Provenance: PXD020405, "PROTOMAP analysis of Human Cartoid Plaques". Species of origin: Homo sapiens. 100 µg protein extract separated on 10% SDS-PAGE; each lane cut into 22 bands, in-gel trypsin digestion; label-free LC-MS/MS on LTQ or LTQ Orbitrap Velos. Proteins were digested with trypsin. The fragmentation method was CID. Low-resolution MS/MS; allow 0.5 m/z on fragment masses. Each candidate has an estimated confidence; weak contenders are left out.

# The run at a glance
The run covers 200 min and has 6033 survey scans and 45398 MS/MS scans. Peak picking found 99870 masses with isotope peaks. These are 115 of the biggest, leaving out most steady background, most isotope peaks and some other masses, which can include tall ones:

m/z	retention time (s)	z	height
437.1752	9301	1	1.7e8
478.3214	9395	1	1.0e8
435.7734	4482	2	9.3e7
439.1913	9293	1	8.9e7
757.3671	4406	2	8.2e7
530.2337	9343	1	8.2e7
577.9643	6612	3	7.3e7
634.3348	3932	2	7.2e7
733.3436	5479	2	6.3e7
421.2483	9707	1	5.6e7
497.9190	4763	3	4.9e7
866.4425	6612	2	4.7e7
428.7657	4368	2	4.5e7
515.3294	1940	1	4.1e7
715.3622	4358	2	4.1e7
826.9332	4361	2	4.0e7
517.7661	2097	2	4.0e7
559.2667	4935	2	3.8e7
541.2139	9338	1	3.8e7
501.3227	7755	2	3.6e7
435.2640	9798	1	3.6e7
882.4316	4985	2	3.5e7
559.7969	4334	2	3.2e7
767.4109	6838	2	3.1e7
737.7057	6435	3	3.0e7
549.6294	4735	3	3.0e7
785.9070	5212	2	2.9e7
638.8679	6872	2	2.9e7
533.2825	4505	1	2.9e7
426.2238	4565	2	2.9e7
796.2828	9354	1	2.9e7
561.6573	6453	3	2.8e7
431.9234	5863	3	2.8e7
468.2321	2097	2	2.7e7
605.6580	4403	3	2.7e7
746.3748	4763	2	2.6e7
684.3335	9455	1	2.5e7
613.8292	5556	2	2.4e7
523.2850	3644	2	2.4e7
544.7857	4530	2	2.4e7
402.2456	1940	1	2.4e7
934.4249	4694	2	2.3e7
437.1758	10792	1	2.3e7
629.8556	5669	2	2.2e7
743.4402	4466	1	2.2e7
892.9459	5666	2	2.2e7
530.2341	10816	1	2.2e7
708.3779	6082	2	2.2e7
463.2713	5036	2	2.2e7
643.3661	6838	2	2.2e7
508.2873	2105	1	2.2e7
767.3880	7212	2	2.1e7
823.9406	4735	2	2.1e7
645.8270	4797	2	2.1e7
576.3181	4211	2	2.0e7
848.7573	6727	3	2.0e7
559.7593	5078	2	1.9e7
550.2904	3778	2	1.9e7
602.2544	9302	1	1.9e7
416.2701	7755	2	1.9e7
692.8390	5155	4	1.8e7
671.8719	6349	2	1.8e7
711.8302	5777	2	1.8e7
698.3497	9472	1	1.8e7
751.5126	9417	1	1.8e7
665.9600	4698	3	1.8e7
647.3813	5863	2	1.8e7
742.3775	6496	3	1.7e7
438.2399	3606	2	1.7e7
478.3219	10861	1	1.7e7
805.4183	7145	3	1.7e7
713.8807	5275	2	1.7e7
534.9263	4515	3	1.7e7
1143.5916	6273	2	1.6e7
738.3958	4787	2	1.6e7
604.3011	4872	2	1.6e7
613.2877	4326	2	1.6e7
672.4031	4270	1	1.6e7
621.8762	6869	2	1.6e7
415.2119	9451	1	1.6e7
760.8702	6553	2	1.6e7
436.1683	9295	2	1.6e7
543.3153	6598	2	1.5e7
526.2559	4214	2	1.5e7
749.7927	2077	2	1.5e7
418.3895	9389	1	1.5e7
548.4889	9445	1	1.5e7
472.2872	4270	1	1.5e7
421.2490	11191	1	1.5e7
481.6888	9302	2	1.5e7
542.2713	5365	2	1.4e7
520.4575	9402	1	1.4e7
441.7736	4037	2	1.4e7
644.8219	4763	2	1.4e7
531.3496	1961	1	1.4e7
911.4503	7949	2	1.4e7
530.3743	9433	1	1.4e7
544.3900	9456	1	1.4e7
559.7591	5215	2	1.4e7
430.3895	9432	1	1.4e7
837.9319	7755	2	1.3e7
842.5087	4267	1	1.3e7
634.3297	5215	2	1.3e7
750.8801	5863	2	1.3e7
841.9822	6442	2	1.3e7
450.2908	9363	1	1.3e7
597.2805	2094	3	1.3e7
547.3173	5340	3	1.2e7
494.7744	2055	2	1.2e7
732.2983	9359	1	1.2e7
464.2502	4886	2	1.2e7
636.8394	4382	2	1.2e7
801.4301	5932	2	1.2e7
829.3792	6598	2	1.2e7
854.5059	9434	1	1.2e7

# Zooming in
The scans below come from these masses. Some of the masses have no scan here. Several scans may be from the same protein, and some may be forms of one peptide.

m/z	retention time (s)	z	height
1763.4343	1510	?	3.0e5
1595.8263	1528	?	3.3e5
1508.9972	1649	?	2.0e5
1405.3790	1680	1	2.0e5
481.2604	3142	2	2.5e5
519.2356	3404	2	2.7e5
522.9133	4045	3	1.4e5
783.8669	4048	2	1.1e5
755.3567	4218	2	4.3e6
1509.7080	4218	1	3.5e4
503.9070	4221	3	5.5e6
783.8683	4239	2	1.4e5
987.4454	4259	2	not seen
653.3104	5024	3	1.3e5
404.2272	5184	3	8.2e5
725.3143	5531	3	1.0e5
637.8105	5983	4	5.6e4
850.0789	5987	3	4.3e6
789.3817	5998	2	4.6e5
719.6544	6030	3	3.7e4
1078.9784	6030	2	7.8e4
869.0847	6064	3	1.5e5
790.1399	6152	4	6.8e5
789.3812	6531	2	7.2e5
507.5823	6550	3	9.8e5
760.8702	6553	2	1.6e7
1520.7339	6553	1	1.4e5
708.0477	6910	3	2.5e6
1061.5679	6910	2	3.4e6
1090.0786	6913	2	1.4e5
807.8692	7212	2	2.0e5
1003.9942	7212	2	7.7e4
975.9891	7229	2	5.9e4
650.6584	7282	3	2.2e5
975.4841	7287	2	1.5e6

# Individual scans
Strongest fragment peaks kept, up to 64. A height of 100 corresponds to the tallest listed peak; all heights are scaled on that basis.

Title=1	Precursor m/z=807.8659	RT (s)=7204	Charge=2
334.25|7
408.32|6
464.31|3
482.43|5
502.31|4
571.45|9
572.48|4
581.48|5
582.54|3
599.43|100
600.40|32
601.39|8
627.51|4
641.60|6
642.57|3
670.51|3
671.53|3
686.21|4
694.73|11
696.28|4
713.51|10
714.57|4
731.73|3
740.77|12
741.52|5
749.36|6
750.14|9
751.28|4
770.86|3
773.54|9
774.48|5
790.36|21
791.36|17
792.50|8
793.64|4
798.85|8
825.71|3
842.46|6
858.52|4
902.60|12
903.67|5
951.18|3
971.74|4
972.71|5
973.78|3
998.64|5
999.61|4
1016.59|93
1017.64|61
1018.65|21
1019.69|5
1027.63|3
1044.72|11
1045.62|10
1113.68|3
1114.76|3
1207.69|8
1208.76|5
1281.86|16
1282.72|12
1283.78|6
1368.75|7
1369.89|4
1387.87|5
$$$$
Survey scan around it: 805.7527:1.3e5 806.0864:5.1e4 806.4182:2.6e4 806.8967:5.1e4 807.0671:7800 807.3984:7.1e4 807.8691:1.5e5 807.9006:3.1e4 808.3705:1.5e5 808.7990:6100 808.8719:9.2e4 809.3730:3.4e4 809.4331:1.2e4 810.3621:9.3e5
Fragment assignments:
y3	334.25
y5	502.31
y6	599.43
y7	713.51
y8	842.46
y10	1044.72
y11	1207.69
b3	408.32
b4	571.45
b6	773.54
b7	902.60
b8	1016.59
b9	1113.68
b11	1281.86
b12	1368.75
y6-H2O	581.48
y10-NH3	1027.63
b8-H2O	998.64
b4 13C	572.48
y6 13C	600.40
y7 13C	714.57
b6 13C	774.48
b7 13C	903.67
b8 13C	1017.64
y11 13C	1208.76
b11 13C	1282.72
b12 13C	1369.89
Candidate: IFFYDSENPPASEV - firm, 99%

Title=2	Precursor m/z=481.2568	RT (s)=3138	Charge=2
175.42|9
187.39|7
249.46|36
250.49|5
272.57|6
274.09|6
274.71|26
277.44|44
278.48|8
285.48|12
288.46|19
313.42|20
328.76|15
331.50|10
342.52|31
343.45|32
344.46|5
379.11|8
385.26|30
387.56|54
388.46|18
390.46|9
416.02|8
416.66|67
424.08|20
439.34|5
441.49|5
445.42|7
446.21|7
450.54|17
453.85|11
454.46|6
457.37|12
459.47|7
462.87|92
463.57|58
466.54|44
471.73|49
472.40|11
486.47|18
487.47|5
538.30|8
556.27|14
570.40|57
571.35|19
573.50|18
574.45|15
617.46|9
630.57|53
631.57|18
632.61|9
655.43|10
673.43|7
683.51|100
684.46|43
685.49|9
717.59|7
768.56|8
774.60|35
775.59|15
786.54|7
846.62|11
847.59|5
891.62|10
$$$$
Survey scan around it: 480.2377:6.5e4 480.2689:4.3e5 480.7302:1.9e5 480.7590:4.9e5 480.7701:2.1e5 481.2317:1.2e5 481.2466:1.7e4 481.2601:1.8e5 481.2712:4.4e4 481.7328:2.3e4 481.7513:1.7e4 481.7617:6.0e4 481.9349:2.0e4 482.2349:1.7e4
Fragment assignments:
y1	175.42
y2	288.46
y3	387.56
y4	486.47
y5	573.50
y6	630.57
y7	717.59
y8	774.60
y9++	445.42
b7	574.45
b8	673.43
b9	786.54
b6-H2O	457.37
b8-H2O	655.43
b9-H2O	768.56
p-H2O++	471.73
y3 13C	388.46
y4 13C	487.47
y6 13C	631.57
y8 13C	775.59
Candidate: ADGSGSVVLR via the M+1 peak - good, 90%

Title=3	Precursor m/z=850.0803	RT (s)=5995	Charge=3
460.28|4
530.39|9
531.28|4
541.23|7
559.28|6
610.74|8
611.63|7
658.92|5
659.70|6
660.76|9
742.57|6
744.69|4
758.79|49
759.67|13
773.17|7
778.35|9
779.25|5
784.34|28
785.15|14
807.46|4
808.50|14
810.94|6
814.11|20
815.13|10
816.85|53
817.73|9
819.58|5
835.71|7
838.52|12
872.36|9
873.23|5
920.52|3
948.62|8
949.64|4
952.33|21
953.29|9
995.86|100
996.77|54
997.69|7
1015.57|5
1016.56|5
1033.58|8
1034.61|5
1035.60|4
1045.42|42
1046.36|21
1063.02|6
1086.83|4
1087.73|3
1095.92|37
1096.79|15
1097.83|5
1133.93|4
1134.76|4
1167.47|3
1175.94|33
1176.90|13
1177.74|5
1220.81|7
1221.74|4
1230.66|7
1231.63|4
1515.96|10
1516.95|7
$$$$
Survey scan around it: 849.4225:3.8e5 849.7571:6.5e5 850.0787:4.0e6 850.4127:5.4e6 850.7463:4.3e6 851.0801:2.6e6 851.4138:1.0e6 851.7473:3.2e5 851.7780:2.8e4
Fragment assignments:
y4	530.39
y6	819.58
y7	948.62
y11++	660.76
y13	1515.96
y13++	758.79
y15++	872.36
y16++	952.33
y17++	995.86
y18++	1045.42
y19++	1095.92
y20++	1175.94
y20+++	784.34
y21+++	816.85
b4	460.28
b5	559.28
b8	920.52
b9	1033.58
b5-H2O	541.23
a7 or y20-H2O+++	778.35
y4 13C	531.28
y7 13C	949.64
b9 13C	1034.61
y13 13C	1516.95
Candidate: TPC[Carbamidomethyl]TVSC[Carbamidomethyl]NIPVVSGKEC[Carbamidomethyl]EEIIR - firm, 99%

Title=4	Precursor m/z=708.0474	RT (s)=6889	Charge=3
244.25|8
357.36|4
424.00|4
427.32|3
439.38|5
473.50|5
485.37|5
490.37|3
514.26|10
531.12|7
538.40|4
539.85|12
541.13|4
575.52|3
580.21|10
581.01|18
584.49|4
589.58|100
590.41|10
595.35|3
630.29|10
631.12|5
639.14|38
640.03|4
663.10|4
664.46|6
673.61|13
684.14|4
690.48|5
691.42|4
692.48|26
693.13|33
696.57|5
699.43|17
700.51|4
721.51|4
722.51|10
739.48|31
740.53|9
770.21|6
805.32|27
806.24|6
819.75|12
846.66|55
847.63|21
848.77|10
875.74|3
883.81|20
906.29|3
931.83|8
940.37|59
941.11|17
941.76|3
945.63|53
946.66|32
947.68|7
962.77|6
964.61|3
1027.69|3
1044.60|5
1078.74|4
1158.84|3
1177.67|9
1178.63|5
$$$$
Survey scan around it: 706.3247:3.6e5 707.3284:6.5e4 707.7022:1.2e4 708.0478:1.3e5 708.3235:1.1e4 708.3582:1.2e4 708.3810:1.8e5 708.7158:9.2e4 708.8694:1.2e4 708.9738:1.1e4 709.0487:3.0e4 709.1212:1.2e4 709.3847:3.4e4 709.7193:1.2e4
Fragment assignments:
y2	244.25
y3	357.36
y4	485.37
y5	584.49
y6	699.43
y7	846.66
y7++	424.00
y8	945.63
y9	1044.60
y10	1158.84
y10++	580.21
y12++	692.48
y14++	805.32
y17++	962.77
b4	427.32
b5	514.26
b7	739.48
b9	964.61
b10	1078.74
b10++	539.85
b11	1177.67
b11++	589.58
b12++	639.14
b14++	770.21
b15++	819.75
b16++	883.81
b17++	940.37
b7-H2O	721.51
b7-NH3	722.51
y6 13C	700.51
b7 13C	740.53
y7 13C	847.63
y8 13C	946.66
b11 13C	1178.63
Candidate: VVNNSPQPQNVVFDVQIPK - firm, 99%

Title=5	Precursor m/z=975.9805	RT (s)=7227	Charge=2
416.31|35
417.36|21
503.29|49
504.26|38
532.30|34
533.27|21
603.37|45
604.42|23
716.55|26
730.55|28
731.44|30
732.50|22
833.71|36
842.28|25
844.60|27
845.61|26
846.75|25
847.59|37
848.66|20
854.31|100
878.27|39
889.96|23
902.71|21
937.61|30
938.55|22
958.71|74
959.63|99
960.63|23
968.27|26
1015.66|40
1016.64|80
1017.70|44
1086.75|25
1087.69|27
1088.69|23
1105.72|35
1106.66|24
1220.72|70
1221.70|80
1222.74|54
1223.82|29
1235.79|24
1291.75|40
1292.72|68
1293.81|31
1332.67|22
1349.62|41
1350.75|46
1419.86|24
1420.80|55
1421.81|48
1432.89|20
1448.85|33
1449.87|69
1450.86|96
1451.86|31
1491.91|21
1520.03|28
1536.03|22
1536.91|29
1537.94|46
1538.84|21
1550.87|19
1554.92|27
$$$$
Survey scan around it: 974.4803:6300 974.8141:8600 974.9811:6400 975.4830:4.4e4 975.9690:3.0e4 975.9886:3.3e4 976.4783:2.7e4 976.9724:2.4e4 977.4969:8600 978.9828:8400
Fragment assignments:
y4	416.31
y5	503.29
y7	730.55
y10	1015.66
y11	1086.75
b6	603.37
b12	1221.70
b14	1448.85
b6 13C	604.42
b12 13C	1222.74
Candidate: VVAEGFDFAN[Deamidated]GINISPDGK - speculative, 25%; alternatively VVAEGFDFANGIN[Deamidated]ISPDGK - speculative, 25%; alternatively other - tentative, 50%
The peaks do not settle the modification site.

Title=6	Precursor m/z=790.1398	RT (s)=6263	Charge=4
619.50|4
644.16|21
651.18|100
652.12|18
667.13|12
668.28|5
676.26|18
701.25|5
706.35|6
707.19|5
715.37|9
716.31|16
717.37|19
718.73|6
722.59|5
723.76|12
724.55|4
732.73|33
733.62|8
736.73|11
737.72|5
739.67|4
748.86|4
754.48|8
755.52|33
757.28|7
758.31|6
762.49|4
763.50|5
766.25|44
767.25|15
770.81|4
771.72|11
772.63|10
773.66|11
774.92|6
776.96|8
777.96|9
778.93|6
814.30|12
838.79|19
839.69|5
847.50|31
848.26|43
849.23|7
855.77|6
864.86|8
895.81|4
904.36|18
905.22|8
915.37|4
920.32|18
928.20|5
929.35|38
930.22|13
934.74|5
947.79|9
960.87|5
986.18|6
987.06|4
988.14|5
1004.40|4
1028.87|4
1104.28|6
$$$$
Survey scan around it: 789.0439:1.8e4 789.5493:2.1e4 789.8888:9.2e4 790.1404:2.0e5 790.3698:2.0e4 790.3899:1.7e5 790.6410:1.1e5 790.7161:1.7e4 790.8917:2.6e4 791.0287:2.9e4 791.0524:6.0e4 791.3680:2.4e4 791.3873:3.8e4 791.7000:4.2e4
Fragment assignments:
y14++	715.37
y15++	766.25
y16++	847.50
b14++	732.73
b15++	814.30
b17++	929.35
b9-H2O or y17++	904.36
Candidate: LSGVQDGHQDISLLYTEPGAGQTHTAASFR via the M+1 peak - speculative, 30%; alternatively LSGVQDGHQ[Deamidated]DISLLYTEPGAGQTHTAASFR - speculative, 20%; alternatively LSGVQ[Deamidated]DGHQDISLLYTEPGAGQTHTAASFR - speculative, 20%; alternatively other - speculative, 30%

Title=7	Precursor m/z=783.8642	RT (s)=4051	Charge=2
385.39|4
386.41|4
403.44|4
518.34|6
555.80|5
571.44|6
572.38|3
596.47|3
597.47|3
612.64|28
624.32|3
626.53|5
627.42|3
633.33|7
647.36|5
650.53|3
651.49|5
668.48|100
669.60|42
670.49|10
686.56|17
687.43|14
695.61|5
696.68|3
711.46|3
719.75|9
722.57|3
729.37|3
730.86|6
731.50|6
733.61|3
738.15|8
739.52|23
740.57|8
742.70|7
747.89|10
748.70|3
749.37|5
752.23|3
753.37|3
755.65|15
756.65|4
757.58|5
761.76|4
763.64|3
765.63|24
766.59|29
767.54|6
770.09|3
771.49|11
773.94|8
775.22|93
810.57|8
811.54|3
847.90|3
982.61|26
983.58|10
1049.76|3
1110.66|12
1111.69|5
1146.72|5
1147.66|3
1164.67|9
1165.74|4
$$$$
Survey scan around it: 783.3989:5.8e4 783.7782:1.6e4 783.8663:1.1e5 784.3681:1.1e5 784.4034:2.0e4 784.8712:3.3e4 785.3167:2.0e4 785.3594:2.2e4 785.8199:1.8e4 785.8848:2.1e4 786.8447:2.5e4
Fragment assignments:
y3	403.44
y4	518.34
y5	647.36
y6	810.57
y7	982.61
y8	1110.66
y9++	612.64
y11++	719.75
b6	757.58
b8	1049.76
b9	1164.67
y3-H2O	385.39
b6-H2O	739.52
b9-H2O	1146.72
p-H2O++	775.22
y6 13C	811.54
y7 13C	983.58
y8 13C	1111.69
b9 13C	1165.74
Candidate: EVDLKD[Carbamidomethyl]YEDQQK - good, 85%; alternatively other - speculative, 15%

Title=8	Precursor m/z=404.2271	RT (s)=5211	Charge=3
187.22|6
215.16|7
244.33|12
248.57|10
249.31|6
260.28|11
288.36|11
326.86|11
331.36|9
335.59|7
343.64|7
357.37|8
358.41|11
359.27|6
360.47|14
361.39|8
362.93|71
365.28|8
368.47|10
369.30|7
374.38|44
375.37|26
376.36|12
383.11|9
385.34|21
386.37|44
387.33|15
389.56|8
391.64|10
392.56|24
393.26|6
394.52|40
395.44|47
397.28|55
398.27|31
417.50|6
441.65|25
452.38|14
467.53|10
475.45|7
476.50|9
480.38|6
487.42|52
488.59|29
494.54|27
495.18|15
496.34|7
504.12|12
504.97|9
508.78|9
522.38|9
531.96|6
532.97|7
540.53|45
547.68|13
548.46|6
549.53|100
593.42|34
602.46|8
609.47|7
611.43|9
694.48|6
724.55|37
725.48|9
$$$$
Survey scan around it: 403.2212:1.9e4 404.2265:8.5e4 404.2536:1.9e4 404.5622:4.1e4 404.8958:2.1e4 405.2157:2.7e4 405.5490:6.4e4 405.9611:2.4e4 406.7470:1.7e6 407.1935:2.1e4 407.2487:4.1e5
Fragment assignments:
y2	260.28
y3++	187.22
y4	504.12
y5++	288.36
b8++	476.50
Candidate: KQTFMAMLLK - fair, 65%; alternatively other - speculative, 35%

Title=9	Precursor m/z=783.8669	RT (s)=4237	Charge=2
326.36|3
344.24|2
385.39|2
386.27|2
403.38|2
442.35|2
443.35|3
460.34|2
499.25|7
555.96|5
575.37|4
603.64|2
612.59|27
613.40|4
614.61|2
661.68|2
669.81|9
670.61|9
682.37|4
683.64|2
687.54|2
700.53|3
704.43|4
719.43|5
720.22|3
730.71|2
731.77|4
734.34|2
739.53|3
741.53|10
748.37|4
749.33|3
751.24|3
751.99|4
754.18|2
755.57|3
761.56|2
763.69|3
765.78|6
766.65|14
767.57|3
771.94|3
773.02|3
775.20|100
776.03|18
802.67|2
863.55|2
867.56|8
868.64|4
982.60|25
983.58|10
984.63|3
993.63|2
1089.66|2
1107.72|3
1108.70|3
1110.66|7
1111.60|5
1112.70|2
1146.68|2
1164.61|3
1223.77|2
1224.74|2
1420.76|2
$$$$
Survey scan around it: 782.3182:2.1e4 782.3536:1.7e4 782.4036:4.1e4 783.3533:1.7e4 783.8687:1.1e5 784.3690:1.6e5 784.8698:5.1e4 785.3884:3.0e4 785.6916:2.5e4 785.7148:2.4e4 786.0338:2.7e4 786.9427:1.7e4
The same precursor as scan 7, but 3 min later. A modification may sit on another residue here, which would move the fragments between the two sites. Recurring here: scan 7's b9, y3, y7, y8, y9++ and y11++.
Fragment assignments:
y3	403.38
y4	575.37
y5	704.43
y6	867.56
y7	982.60
y8	1110.66
y8++	555.96
y9	1223.77
y9++	612.59
y10++	669.81
y11++	719.43
b6	700.53
b7	863.55
b9	1164.61
y3-H2O	385.39
b3-H2O	326.36
b9-H2O	1146.68
p-H2O++	775.20
y6 13C	868.64
y7 13C	983.58
y8 13C	1111.60
y9 13C	1224.74
Candidate: EVDLKDYED[Carbamidomethyl]QQK - fair, 65%; alternatively EVDLKDYE[Carbamidomethyl]DQQK - speculative, 10%; alternatively other - speculative, 25%
The peaks do not settle the modification site.

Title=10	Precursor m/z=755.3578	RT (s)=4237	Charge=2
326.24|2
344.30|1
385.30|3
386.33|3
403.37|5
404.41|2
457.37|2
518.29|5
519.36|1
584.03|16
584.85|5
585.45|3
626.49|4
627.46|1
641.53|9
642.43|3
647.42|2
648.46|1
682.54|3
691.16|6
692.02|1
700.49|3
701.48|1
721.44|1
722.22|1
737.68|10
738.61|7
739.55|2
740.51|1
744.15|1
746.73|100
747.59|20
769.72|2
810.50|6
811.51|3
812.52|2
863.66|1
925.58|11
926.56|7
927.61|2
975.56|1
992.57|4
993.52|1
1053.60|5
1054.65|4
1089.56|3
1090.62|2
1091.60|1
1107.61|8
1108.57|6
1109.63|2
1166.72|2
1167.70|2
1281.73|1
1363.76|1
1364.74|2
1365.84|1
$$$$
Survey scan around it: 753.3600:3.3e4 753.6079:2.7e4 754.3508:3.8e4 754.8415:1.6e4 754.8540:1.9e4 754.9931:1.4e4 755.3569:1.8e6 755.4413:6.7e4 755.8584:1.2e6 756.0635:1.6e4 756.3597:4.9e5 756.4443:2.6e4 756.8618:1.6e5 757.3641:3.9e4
Relative to scan 7, this peptide measures about 57.01 Da lighter. Recurring here: scan 7's y3, y4, y5 and y6. Moved by the same mass: scan 7's b6 to 700.49, b8 to 992.57, b9 to 1107.61, y7 to 925.58, y8 to 1053.60.
Fragment assignments:
y3	403.37
y4	518.29
y5	647.42
y6	810.50
y7	925.58
y8	1053.60
y9	1166.72
y9++	584.03
y10++	641.53
y11++	691.16
b5	585.45
b6	700.49
b8	992.57
b9	1107.61
y3-H2O	385.30
y3-NH3	386.33
b9-H2O	1089.56
p-H2O++	746.73
y3 13C	404.41
y4 13C	519.36
y5 13C	648.46
b6 13C	701.48
y6 13C	811.51
y7 13C	926.56
b8 13C	993.52
y8 13C	1054.65
b9 13C	1108.57
y9 13C	1167.70
Candidate: EVDLKDYEDQQK - firm, 99%

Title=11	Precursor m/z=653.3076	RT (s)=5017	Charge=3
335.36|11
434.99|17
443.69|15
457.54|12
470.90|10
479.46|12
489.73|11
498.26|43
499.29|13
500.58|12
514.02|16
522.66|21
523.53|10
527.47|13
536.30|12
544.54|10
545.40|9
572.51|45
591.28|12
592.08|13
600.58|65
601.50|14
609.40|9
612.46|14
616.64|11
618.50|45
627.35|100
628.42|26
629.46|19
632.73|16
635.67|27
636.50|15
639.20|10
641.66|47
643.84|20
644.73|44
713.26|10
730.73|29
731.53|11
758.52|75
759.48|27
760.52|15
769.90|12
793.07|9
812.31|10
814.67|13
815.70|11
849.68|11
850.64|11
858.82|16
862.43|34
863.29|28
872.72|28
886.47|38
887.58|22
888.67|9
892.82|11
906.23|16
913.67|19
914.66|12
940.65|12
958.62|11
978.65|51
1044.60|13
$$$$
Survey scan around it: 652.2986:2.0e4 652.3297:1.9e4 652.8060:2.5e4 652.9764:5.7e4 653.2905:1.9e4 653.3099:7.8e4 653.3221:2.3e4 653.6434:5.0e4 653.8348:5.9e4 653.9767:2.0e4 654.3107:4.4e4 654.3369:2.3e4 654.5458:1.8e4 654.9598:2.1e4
Fragment assignments:
y2	335.36
y3	498.26
y4	627.35
y5	758.52
y6	886.47
y7++	479.46
y8	1044.60
y9++	572.51
b5	612.46
b8++	457.54
b10++	536.30
b11++	600.58
b13++	730.73
b8 or y15-H2O++	913.67
y3 13C	499.29
y4 13C	628.42
y5 13C	759.48
y6 13C	887.58
Candidate: IQKLESDVSAQMEYC[Carbamidomethyl]R via the M+1 peak - fair, 75%; alternatively IQKLESDVSAQ[Deamidated]MEYC[Carbamidomethyl]R - speculative, 10%; alternatively other - speculative, 15%
The 1 Da shift has two readings: isotope or deamidation.

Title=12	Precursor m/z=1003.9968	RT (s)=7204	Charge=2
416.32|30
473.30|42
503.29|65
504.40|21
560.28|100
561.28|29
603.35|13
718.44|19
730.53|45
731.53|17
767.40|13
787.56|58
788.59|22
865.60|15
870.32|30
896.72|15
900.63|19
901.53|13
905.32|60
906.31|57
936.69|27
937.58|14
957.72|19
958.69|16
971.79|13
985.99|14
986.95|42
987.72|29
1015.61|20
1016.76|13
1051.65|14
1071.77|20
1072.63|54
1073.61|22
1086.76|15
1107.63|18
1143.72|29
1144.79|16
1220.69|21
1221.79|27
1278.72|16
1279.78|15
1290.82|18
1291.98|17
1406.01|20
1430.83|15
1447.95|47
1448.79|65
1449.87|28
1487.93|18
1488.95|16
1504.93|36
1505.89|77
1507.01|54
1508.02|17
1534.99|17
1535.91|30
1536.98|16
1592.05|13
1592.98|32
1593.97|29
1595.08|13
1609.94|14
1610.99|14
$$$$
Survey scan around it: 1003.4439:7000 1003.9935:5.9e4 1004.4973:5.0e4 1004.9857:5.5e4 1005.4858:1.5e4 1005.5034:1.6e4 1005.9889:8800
Fragment assignments:
y4	473.30
y5	560.28
y7	787.56
y8	900.63
y9	957.72
y10	1071.77
y17++	905.32
b6	603.35
b7	718.44
b8	865.60
b9	936.69
b11	1107.63
b12	1220.69
b14	1447.95
b15	1534.99
b14-NH3	1430.83
y5 13C	561.28
y7 13C	788.59
y8 13C	901.53
b9 13C	937.58
Candidate: VVAEGFDFANGINISPD[Carbamidomethyl]GK - fair, 70%; alternatively other - speculative, 30%

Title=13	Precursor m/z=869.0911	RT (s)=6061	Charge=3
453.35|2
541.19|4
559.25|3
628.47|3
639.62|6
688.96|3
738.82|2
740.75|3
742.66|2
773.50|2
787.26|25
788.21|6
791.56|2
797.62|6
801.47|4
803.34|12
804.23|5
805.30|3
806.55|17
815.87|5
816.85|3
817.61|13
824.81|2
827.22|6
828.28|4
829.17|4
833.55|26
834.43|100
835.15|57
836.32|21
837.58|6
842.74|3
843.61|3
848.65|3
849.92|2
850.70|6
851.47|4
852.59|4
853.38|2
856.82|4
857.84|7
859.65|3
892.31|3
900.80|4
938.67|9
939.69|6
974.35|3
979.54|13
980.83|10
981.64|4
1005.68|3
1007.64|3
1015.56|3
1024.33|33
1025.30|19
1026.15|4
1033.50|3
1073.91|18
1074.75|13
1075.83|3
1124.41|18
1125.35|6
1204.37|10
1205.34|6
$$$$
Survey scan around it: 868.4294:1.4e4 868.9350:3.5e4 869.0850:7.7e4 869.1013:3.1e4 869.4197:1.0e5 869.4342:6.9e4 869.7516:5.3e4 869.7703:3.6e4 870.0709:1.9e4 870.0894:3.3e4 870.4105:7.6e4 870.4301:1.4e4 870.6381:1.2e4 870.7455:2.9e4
Fragment assignments:
y11++	688.96
y13++	787.26
y14++	843.61
y16++	980.83
y17++	1024.33
y18++	1073.91
y19++	1124.41
y20++	1204.37
y20+++	803.34
b5	559.25
b7	806.55
b9	1033.50
y14-H2O++	834.43
Candidate: TPC[Carbamidomethyl]TVSC[Carbamidomethyl]NIPVVSGKE[Carbamidomethyl]C[Carbamidomethyl]EEIIR - speculative, 35%; alternatively TPC[Carbamidomethyl]TVSC[Carbamidomethyl]NIPVVSGKEC[Carbamidomethyl]EE[Carbamidomethyl]IIR - speculative, 15%; alternatively TPC[Carbamidomethyl]TVSC[Carbamidomethyl]NIPVVSGKEC[Carbamidomethyl]E[Carbamidomethyl]EIIR - speculative, 15%; alternatively other - speculative, 35%
The peaks do not settle the modification site.

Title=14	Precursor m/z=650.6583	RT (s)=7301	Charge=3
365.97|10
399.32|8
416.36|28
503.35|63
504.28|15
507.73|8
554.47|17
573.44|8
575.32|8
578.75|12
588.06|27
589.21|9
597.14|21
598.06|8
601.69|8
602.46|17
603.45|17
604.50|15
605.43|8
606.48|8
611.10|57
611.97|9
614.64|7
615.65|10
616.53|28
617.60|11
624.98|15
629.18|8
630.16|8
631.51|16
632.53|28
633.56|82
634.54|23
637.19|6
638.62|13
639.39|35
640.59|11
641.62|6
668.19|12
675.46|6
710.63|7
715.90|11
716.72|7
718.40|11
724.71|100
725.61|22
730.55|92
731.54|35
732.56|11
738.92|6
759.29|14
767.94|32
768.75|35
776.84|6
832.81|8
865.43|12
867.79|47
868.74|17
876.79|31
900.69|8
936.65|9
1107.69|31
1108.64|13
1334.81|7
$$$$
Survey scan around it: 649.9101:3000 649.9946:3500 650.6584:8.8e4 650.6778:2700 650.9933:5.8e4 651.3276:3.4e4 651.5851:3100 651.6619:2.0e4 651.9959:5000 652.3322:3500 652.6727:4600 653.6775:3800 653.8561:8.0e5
Fragment assignments:
y4	416.36
y5	503.35
y6	616.53
y7	730.55
y7++	365.97
y9	900.69
y15++	776.84
y17++	876.79
b6	603.45
b7	718.40
b9	936.65
b11	1107.69
b11++	554.47
b12++	611.10
b13	1334.81
b13++	668.19
b14++	724.71
b15++	767.94
y14-H2O++	738.92
y5 13C	504.28
y6 13C	617.60
y7 13C	731.54
b11 13C	1108.64
Candidate: VVAEGFDFANGINISPDGK - firm, 99%

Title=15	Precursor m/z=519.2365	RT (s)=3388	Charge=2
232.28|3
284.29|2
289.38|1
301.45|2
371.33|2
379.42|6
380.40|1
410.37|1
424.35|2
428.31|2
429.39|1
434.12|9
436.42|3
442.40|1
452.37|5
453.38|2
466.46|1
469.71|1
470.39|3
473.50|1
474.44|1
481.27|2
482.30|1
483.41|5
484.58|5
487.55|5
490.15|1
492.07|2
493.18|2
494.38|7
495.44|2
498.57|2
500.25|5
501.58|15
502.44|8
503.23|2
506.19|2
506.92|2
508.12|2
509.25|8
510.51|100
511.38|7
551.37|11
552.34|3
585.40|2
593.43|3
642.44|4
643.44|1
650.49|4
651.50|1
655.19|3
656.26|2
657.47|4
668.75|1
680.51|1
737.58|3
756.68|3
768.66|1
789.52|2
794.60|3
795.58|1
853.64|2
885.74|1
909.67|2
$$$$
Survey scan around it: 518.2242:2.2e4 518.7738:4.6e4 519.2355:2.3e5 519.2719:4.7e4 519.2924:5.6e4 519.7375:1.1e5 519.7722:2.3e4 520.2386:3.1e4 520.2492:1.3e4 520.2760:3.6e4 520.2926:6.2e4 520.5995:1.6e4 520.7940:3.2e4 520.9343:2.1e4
Fragment assignments:
y2	232.28
y3	379.42
y4	551.37
y5	650.49
y6	737.58
y7	794.60
b5-NH3	470.39
b6-NH3	642.44
p-H2O++	510.51
y3 13C	380.40
y4 13C	552.34
b6-NH3 13C	643.44
y5 13C	651.50
y7 13C	795.58
Candidate: QDGSVD[Carbamidomethyl]FGR - tentative, 60%; alternatively QD[Carbamidomethyl]GSVDFGR - speculative, 10%; alternatively other - speculative, 30%
The peaks do not settle the modification site.

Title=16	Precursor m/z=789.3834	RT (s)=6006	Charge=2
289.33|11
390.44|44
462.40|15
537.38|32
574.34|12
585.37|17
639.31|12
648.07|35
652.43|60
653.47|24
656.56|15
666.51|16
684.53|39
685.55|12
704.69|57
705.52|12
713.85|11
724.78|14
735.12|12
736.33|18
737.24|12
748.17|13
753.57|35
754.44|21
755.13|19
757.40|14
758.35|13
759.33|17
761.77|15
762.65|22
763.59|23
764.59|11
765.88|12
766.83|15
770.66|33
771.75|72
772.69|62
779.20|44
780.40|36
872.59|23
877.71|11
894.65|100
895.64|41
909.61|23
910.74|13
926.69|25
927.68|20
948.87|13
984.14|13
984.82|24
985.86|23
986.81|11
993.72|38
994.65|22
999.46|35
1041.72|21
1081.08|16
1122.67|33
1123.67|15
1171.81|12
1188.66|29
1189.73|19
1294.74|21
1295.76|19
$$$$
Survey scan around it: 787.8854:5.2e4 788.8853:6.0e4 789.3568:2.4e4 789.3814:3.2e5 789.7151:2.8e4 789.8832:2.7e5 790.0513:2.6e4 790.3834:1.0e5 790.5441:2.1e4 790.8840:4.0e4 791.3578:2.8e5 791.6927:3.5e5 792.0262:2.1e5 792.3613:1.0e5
Fragment assignments:
y2	289.33
y3	390.44
y4	537.38
y5	652.43
y7	894.65
y8	993.72
y9	1122.67
y10	1294.74
y10++	648.07
y11++	704.69
b5	585.37
b6	684.53
b8	926.69
b9	1041.72
b10	1188.66
b6-H2O	666.51
b8-NH3	909.61
y5 13C	653.47
b6 13C	685.55
y7 13C	895.64
b8-NH3 13C	910.74
y8 13C	994.65
y9 13C	1123.67
b10 13C	1189.73
y10 13C	1295.76
Candidate: GLID[Carbamidomethyl]EVNQDFTNR - fair, 75%; alternatively GLIDE[Carbamidomethyl]VNQDFTNR - speculative, 15%
The peaks do not settle the modification site.

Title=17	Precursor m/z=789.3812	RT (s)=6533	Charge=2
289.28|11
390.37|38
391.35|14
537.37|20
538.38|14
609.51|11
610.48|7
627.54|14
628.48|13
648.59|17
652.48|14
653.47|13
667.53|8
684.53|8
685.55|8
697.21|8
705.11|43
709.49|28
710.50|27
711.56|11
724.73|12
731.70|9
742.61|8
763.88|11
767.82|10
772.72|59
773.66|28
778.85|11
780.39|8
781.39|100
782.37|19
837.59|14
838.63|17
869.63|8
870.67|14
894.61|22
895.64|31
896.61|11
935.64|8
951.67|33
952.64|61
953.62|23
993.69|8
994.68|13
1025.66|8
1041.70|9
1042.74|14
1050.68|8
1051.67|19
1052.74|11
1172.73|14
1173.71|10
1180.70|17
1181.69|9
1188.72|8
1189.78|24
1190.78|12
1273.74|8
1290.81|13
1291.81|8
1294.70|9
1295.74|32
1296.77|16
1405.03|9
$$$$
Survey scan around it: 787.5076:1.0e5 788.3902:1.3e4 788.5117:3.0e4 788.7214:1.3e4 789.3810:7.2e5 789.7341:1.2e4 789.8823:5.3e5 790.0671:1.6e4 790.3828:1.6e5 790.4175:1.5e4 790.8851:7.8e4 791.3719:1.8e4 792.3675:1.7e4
Fragment assignments:
y2	289.28
y3	390.37
y4	537.37
y5	709.49
y6	837.59
y7	951.67
y8	1050.68
y10	1294.70
b6	627.54
b8	869.63
b9	1041.70
b10	1188.72
b6-H2O	609.51
p-H2O++	780.39
y3 13C	391.35
Candidate: GLIDEVNQD[Carbamidomethyl]FTNR - fair, 70%; alternatively GLIDE[Carbamidomethyl]VNQDFTNR - speculative, 10%; alternatively GLID[Carbamidomethyl]EVNQDFTNR - speculative, 10%
The peaks do not settle the modification site.

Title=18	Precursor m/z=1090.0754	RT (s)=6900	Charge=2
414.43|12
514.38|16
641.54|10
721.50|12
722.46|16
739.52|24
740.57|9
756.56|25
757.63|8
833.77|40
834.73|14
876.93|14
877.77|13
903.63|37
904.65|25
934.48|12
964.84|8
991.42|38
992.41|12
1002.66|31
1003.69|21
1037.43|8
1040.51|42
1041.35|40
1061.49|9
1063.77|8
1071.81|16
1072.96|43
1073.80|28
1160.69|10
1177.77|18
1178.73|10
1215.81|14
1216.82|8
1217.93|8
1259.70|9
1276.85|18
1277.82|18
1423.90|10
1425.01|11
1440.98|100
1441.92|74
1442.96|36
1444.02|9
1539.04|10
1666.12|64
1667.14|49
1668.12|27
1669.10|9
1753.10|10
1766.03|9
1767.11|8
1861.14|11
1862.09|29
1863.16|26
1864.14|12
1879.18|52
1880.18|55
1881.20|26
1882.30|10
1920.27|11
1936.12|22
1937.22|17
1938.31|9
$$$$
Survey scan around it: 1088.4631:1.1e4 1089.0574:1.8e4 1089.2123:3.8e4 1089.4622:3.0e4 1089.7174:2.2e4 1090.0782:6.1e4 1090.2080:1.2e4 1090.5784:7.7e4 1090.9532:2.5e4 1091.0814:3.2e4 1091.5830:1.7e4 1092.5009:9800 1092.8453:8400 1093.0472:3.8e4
Fragment assignments: -
Candidate: no peptide assigned

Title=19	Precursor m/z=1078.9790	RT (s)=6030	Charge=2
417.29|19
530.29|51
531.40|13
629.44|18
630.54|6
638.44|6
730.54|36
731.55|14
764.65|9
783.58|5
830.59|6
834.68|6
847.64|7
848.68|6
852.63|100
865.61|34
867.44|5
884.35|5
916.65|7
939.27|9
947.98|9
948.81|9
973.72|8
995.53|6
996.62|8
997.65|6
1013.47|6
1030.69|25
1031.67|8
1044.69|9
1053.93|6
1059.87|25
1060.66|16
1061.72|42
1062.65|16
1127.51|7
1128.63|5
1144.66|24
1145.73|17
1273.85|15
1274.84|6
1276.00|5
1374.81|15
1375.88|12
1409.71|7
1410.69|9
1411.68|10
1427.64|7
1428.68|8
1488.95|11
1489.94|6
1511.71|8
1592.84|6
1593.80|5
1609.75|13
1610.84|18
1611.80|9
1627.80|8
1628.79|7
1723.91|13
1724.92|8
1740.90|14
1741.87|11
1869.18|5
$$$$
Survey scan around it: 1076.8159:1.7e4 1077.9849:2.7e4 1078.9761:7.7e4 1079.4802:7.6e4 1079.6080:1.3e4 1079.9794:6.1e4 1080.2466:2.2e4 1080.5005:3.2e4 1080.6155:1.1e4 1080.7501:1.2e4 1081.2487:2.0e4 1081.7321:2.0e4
Fragment assignments:
y3	417.29
y4	530.29
y5	629.44
y6	730.54
y7	916.65
y8	973.72
y9	1030.69
y10	1144.66
y11	1273.85
y12	1374.81
y13	1488.95
y16++	947.98
b6	783.58
b7	884.35
b8	1013.47
b9	1127.51
b12	1427.64
b14	1627.80
b15	1740.90
y16-H2O++	939.27
b7-NH3	867.44
b8-H2O	995.53
b12-H2O	1409.71
b12-NH3	1410.69
b13-NH3	1511.71
b14-H2O	1609.75
b15-NH3	1723.91
y4 13C	531.40
y5 13C	630.54
y6 13C	731.55
y9 13C	1031.67
b9 13C	1128.63
y10 13C	1145.73
y11 13C	1274.84
y12 13C	1375.88
b12 13C	1428.68
y13 13C	1489.94
b14 13C	1628.79
b15-NH3 13C	1724.92
b15 13C	1741.87
Candidate: VYC[Carbamidomethyl]DMNTENGGWTVIQNR - firm, 99%

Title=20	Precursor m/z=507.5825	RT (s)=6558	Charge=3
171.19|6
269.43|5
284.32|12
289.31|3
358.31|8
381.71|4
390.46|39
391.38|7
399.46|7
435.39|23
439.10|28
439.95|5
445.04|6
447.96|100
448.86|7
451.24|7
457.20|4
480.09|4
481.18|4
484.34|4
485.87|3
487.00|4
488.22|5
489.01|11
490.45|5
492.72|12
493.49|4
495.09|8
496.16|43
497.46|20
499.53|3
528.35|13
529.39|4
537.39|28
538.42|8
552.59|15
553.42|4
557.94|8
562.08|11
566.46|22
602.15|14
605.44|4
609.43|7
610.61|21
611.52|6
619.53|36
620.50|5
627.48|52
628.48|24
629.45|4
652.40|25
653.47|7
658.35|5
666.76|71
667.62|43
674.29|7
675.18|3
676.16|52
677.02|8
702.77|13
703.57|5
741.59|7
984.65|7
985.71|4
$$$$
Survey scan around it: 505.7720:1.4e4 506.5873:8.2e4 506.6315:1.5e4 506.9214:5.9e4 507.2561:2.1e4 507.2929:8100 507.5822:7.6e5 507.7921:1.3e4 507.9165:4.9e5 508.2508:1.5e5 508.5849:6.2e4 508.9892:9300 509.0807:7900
Fragment assignments:
y2	289.31
y4	537.39
y5	652.40
y7++	447.96
y8++	497.46
y9++	562.08
y10++	619.53
y11++	676.16
b2	171.19
b3	284.32
b4	399.46
b5	528.35
b6	627.48
b7	741.59
b8++	435.39
b9	984.65
b9++	492.72
b10++	566.46
y10-H2O++	610.61
b6-H2O	609.43
y3 or y6++	390.46
b5 13C	529.39
y4 13C	538.42
b6 13C	628.48
y5 13C	653.47
b9 13C	985.71
Candidate: GLIDEVNQDFTNR - firm, 99%

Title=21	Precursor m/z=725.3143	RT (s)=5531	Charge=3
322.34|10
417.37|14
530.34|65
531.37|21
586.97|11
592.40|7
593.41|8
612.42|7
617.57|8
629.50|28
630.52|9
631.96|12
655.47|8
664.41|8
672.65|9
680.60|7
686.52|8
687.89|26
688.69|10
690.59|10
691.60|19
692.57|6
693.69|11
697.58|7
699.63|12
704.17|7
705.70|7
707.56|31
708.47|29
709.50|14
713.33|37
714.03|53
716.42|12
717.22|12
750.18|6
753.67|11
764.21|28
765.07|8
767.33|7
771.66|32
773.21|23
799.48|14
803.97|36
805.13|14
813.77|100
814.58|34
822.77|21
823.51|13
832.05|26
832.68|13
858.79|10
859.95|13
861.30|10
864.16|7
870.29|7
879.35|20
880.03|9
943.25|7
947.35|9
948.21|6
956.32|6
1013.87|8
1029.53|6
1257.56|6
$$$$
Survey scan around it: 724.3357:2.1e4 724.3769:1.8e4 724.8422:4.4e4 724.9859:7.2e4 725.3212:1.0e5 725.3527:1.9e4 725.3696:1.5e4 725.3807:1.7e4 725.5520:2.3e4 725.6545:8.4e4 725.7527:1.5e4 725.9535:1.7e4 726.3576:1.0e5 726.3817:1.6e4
Compared with scan 19, this peptide measures about 16.98 Da heavier. Shared peaks include scan 19's y3, y4 and y5.
Fragment assignments:
y3	417.37
y4	530.34
y5	629.50
b6	799.48
b8	1029.53
b15++	879.35
y5-NH3	612.42
b10-H2O++	592.40
b12-H2O++	714.03
b14-H2O++	813.77
y4 13C	531.37
y5 13C	630.52
Candidate: VYC[Carbamidomethyl]DM[Oxidation]NTEN[Deamidated]GGWTVIQNR - tentative, 60%; alternatively other - tentative, 40%

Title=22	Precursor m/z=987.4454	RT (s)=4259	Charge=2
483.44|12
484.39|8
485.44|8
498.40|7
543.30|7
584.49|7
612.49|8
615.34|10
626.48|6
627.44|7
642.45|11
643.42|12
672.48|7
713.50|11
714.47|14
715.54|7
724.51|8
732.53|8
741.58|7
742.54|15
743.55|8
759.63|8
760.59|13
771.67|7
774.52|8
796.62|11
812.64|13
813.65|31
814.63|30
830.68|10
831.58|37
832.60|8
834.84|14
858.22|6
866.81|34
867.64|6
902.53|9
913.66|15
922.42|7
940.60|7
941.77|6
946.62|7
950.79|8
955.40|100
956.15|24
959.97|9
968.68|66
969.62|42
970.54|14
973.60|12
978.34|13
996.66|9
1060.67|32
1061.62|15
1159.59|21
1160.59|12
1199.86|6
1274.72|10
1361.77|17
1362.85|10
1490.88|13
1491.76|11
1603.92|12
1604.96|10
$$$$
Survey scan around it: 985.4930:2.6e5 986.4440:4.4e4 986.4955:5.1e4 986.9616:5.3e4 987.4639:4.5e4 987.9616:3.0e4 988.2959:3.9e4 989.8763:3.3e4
Fragment assignments: -
Candidate: not identified

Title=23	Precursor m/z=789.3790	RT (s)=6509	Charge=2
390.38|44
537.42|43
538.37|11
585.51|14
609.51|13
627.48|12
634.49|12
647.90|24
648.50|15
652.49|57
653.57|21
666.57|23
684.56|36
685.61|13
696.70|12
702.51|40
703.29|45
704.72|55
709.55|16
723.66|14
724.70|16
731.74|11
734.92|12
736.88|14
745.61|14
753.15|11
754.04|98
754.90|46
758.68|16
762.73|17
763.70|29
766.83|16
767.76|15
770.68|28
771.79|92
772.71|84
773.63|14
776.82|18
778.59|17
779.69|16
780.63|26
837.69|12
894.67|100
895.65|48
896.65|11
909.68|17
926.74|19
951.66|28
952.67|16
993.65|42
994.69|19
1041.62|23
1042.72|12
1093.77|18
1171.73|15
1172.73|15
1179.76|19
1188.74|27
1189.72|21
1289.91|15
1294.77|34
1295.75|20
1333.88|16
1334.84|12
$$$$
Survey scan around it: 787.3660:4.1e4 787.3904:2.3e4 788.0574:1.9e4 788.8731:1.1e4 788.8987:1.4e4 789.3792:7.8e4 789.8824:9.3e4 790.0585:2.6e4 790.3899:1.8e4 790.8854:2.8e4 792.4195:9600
Against scan 20, this peptide measures about 57.02 Da heavier. Shared peaks include that scan's y4 and y5. Shifted by that mass, divided by the ion's charge: scan 20's b5 to 585.51, b6 to 684.56, b9 to 1041.62, y11++ to 704.72.
Fragment assignments:
y3	390.38
y4	537.42
y5	652.49
y7	894.67
y8	993.65
y9	1179.76
y10	1294.77
y11++	704.72
b5	585.51
b6	684.56
b8	926.74
b9	1041.62
b10	1188.74
b11	1289.91
y5-H2O	634.49
b6-H2O	666.57
b8-NH3	909.68
b10-NH3	1171.73
y4 13C	538.37
y5 13C	653.57
b6 13C	685.61
y7 13C	895.65
y8 13C	994.69
b9 13C	1042.72
b10 13C	1189.72
y10 13C	1295.75
Candidate: GLIDE[Carbamidomethyl]VNQDFTNR - fair, 70%; alternatively GLID[Carbamidomethyl]EVNQDFTNR - speculative, 20%
The peaks do not settle the modification site.

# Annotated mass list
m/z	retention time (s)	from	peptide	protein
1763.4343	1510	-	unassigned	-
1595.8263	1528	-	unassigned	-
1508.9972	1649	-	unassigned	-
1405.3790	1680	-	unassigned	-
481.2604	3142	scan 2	ADGSGSVVLR via the M+1 peak	-
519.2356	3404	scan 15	QDGSVD[Carbamidomethyl]FGR (uncertain)	FGB, if the peptide is right
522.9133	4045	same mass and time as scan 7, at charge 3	EVDLKD[Carbamidomethyl]YEDQQK	FGA
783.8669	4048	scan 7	EVDLKD[Carbamidomethyl]YEDQQK	FGA
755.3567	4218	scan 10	EVDLKDYEDQQK	FGA
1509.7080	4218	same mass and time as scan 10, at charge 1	EVDLKDYEDQQK	FGA
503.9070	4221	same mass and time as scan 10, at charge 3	EVDLKDYEDQQK	FGA
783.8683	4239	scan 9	EVDLKDYED[Carbamidomethyl]QQK (uncertain)	FGA, if the peptide is right
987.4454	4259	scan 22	unassigned	-
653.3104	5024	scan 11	IQKLESDVSAQMEYC[Carbamidomethyl]R via the M+1 peak (uncertain)	FGB
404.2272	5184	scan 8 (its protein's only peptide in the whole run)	KQTFMAMLLK (uncertain)	NLRC4, if the peptide is right (rests on one peptide)
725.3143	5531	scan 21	VYC[Carbamidomethyl]DM[Oxidation]NTEN[Deamidated]GGWTVIQNR (uncertain)	FGB, if the peptide is right
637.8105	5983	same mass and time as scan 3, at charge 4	TPC[Carbamidomethyl]TVSC[Carbamidomethyl]NIPVVSGKEC[Carbamidomethyl]EEIIR	FGB
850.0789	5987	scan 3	TPC[Carbamidomethyl]TVSC[Carbamidomethyl]NIPVVSGKEC[Carbamidomethyl]EEIIR	FGB
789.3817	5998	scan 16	GLID[Carbamidomethyl]EVNQDFTNR (site uncertain)	FGA
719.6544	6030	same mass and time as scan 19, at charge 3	VYC[Carbamidomethyl]DMNTENGGWTVIQNR	FGB
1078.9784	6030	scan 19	VYC[Carbamidomethyl]DMNTENGGWTVIQNR	FGB
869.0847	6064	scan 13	TPC[Carbamidomethyl]TVSC[Carbamidomethyl]NIPVVSGKE[Carbamidomethyl]C[Carbamidomethyl]EEIIR (only a guess)	FGB, if the peptide is right
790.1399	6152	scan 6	LSGVQDGHQDISLLYTEPGAGQTHTAASFR via the M+1 peak (only a guess)	COL18A1, if the peptide is right
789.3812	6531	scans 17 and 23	GLIDE[Carbamidomethyl]VNQDFTNR (site uncertain)	FGA
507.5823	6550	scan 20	GLIDEVNQDFTNR	FGA
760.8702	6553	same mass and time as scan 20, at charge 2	GLIDEVNQDFTNR	FGA
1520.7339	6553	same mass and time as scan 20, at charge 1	GLIDEVNQDFTNR	FGA
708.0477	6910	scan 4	VVNNSPQPQNVVFDVQIPK	ITIH2
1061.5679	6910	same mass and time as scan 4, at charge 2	VVNNSPQPQNVVFDVQIPK	ITIH2
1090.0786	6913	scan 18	unassigned	-
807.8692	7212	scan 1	IFFYDSENPPASEV	PON1
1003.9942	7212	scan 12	VVAEGFDFANGINISPD[Carbamidomethyl]GK (uncertain)	PON1, if the peptide is right
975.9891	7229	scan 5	VVAEGFDFAN[Deamidated]GINISPDGK (only a guess)	PON1, if the peptide is right
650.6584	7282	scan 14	VVAEGFDFANGINISPDGK	PON1
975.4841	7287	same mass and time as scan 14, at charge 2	VVAEGFDFANGINISPDGK	PON1

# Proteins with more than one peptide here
- Scans 1 and 14: 2 peptides of Serum paraoxonase/arylesterase 1 (PON1, P27169). These scans cover residues 215-233 and 291-304 of its 355 residues. Scans 5 and 12 may belong here too.
- Scans 3, 11 and 19: 3 peptides of Fibrinogen beta chain (FGB, P02675). These scans cover residues 209-246 and 268-285 of its 491 residues. Scans 13, 15 and 21 may belong here too.
- Scans 7, 10, 16, 17, 20 and 23: 2 peptides of Fibrinogen alpha chain (FGA, P02671). These scans cover residues 72-84 and 191-202 of its 866 residues. Scan 9 may belong here too.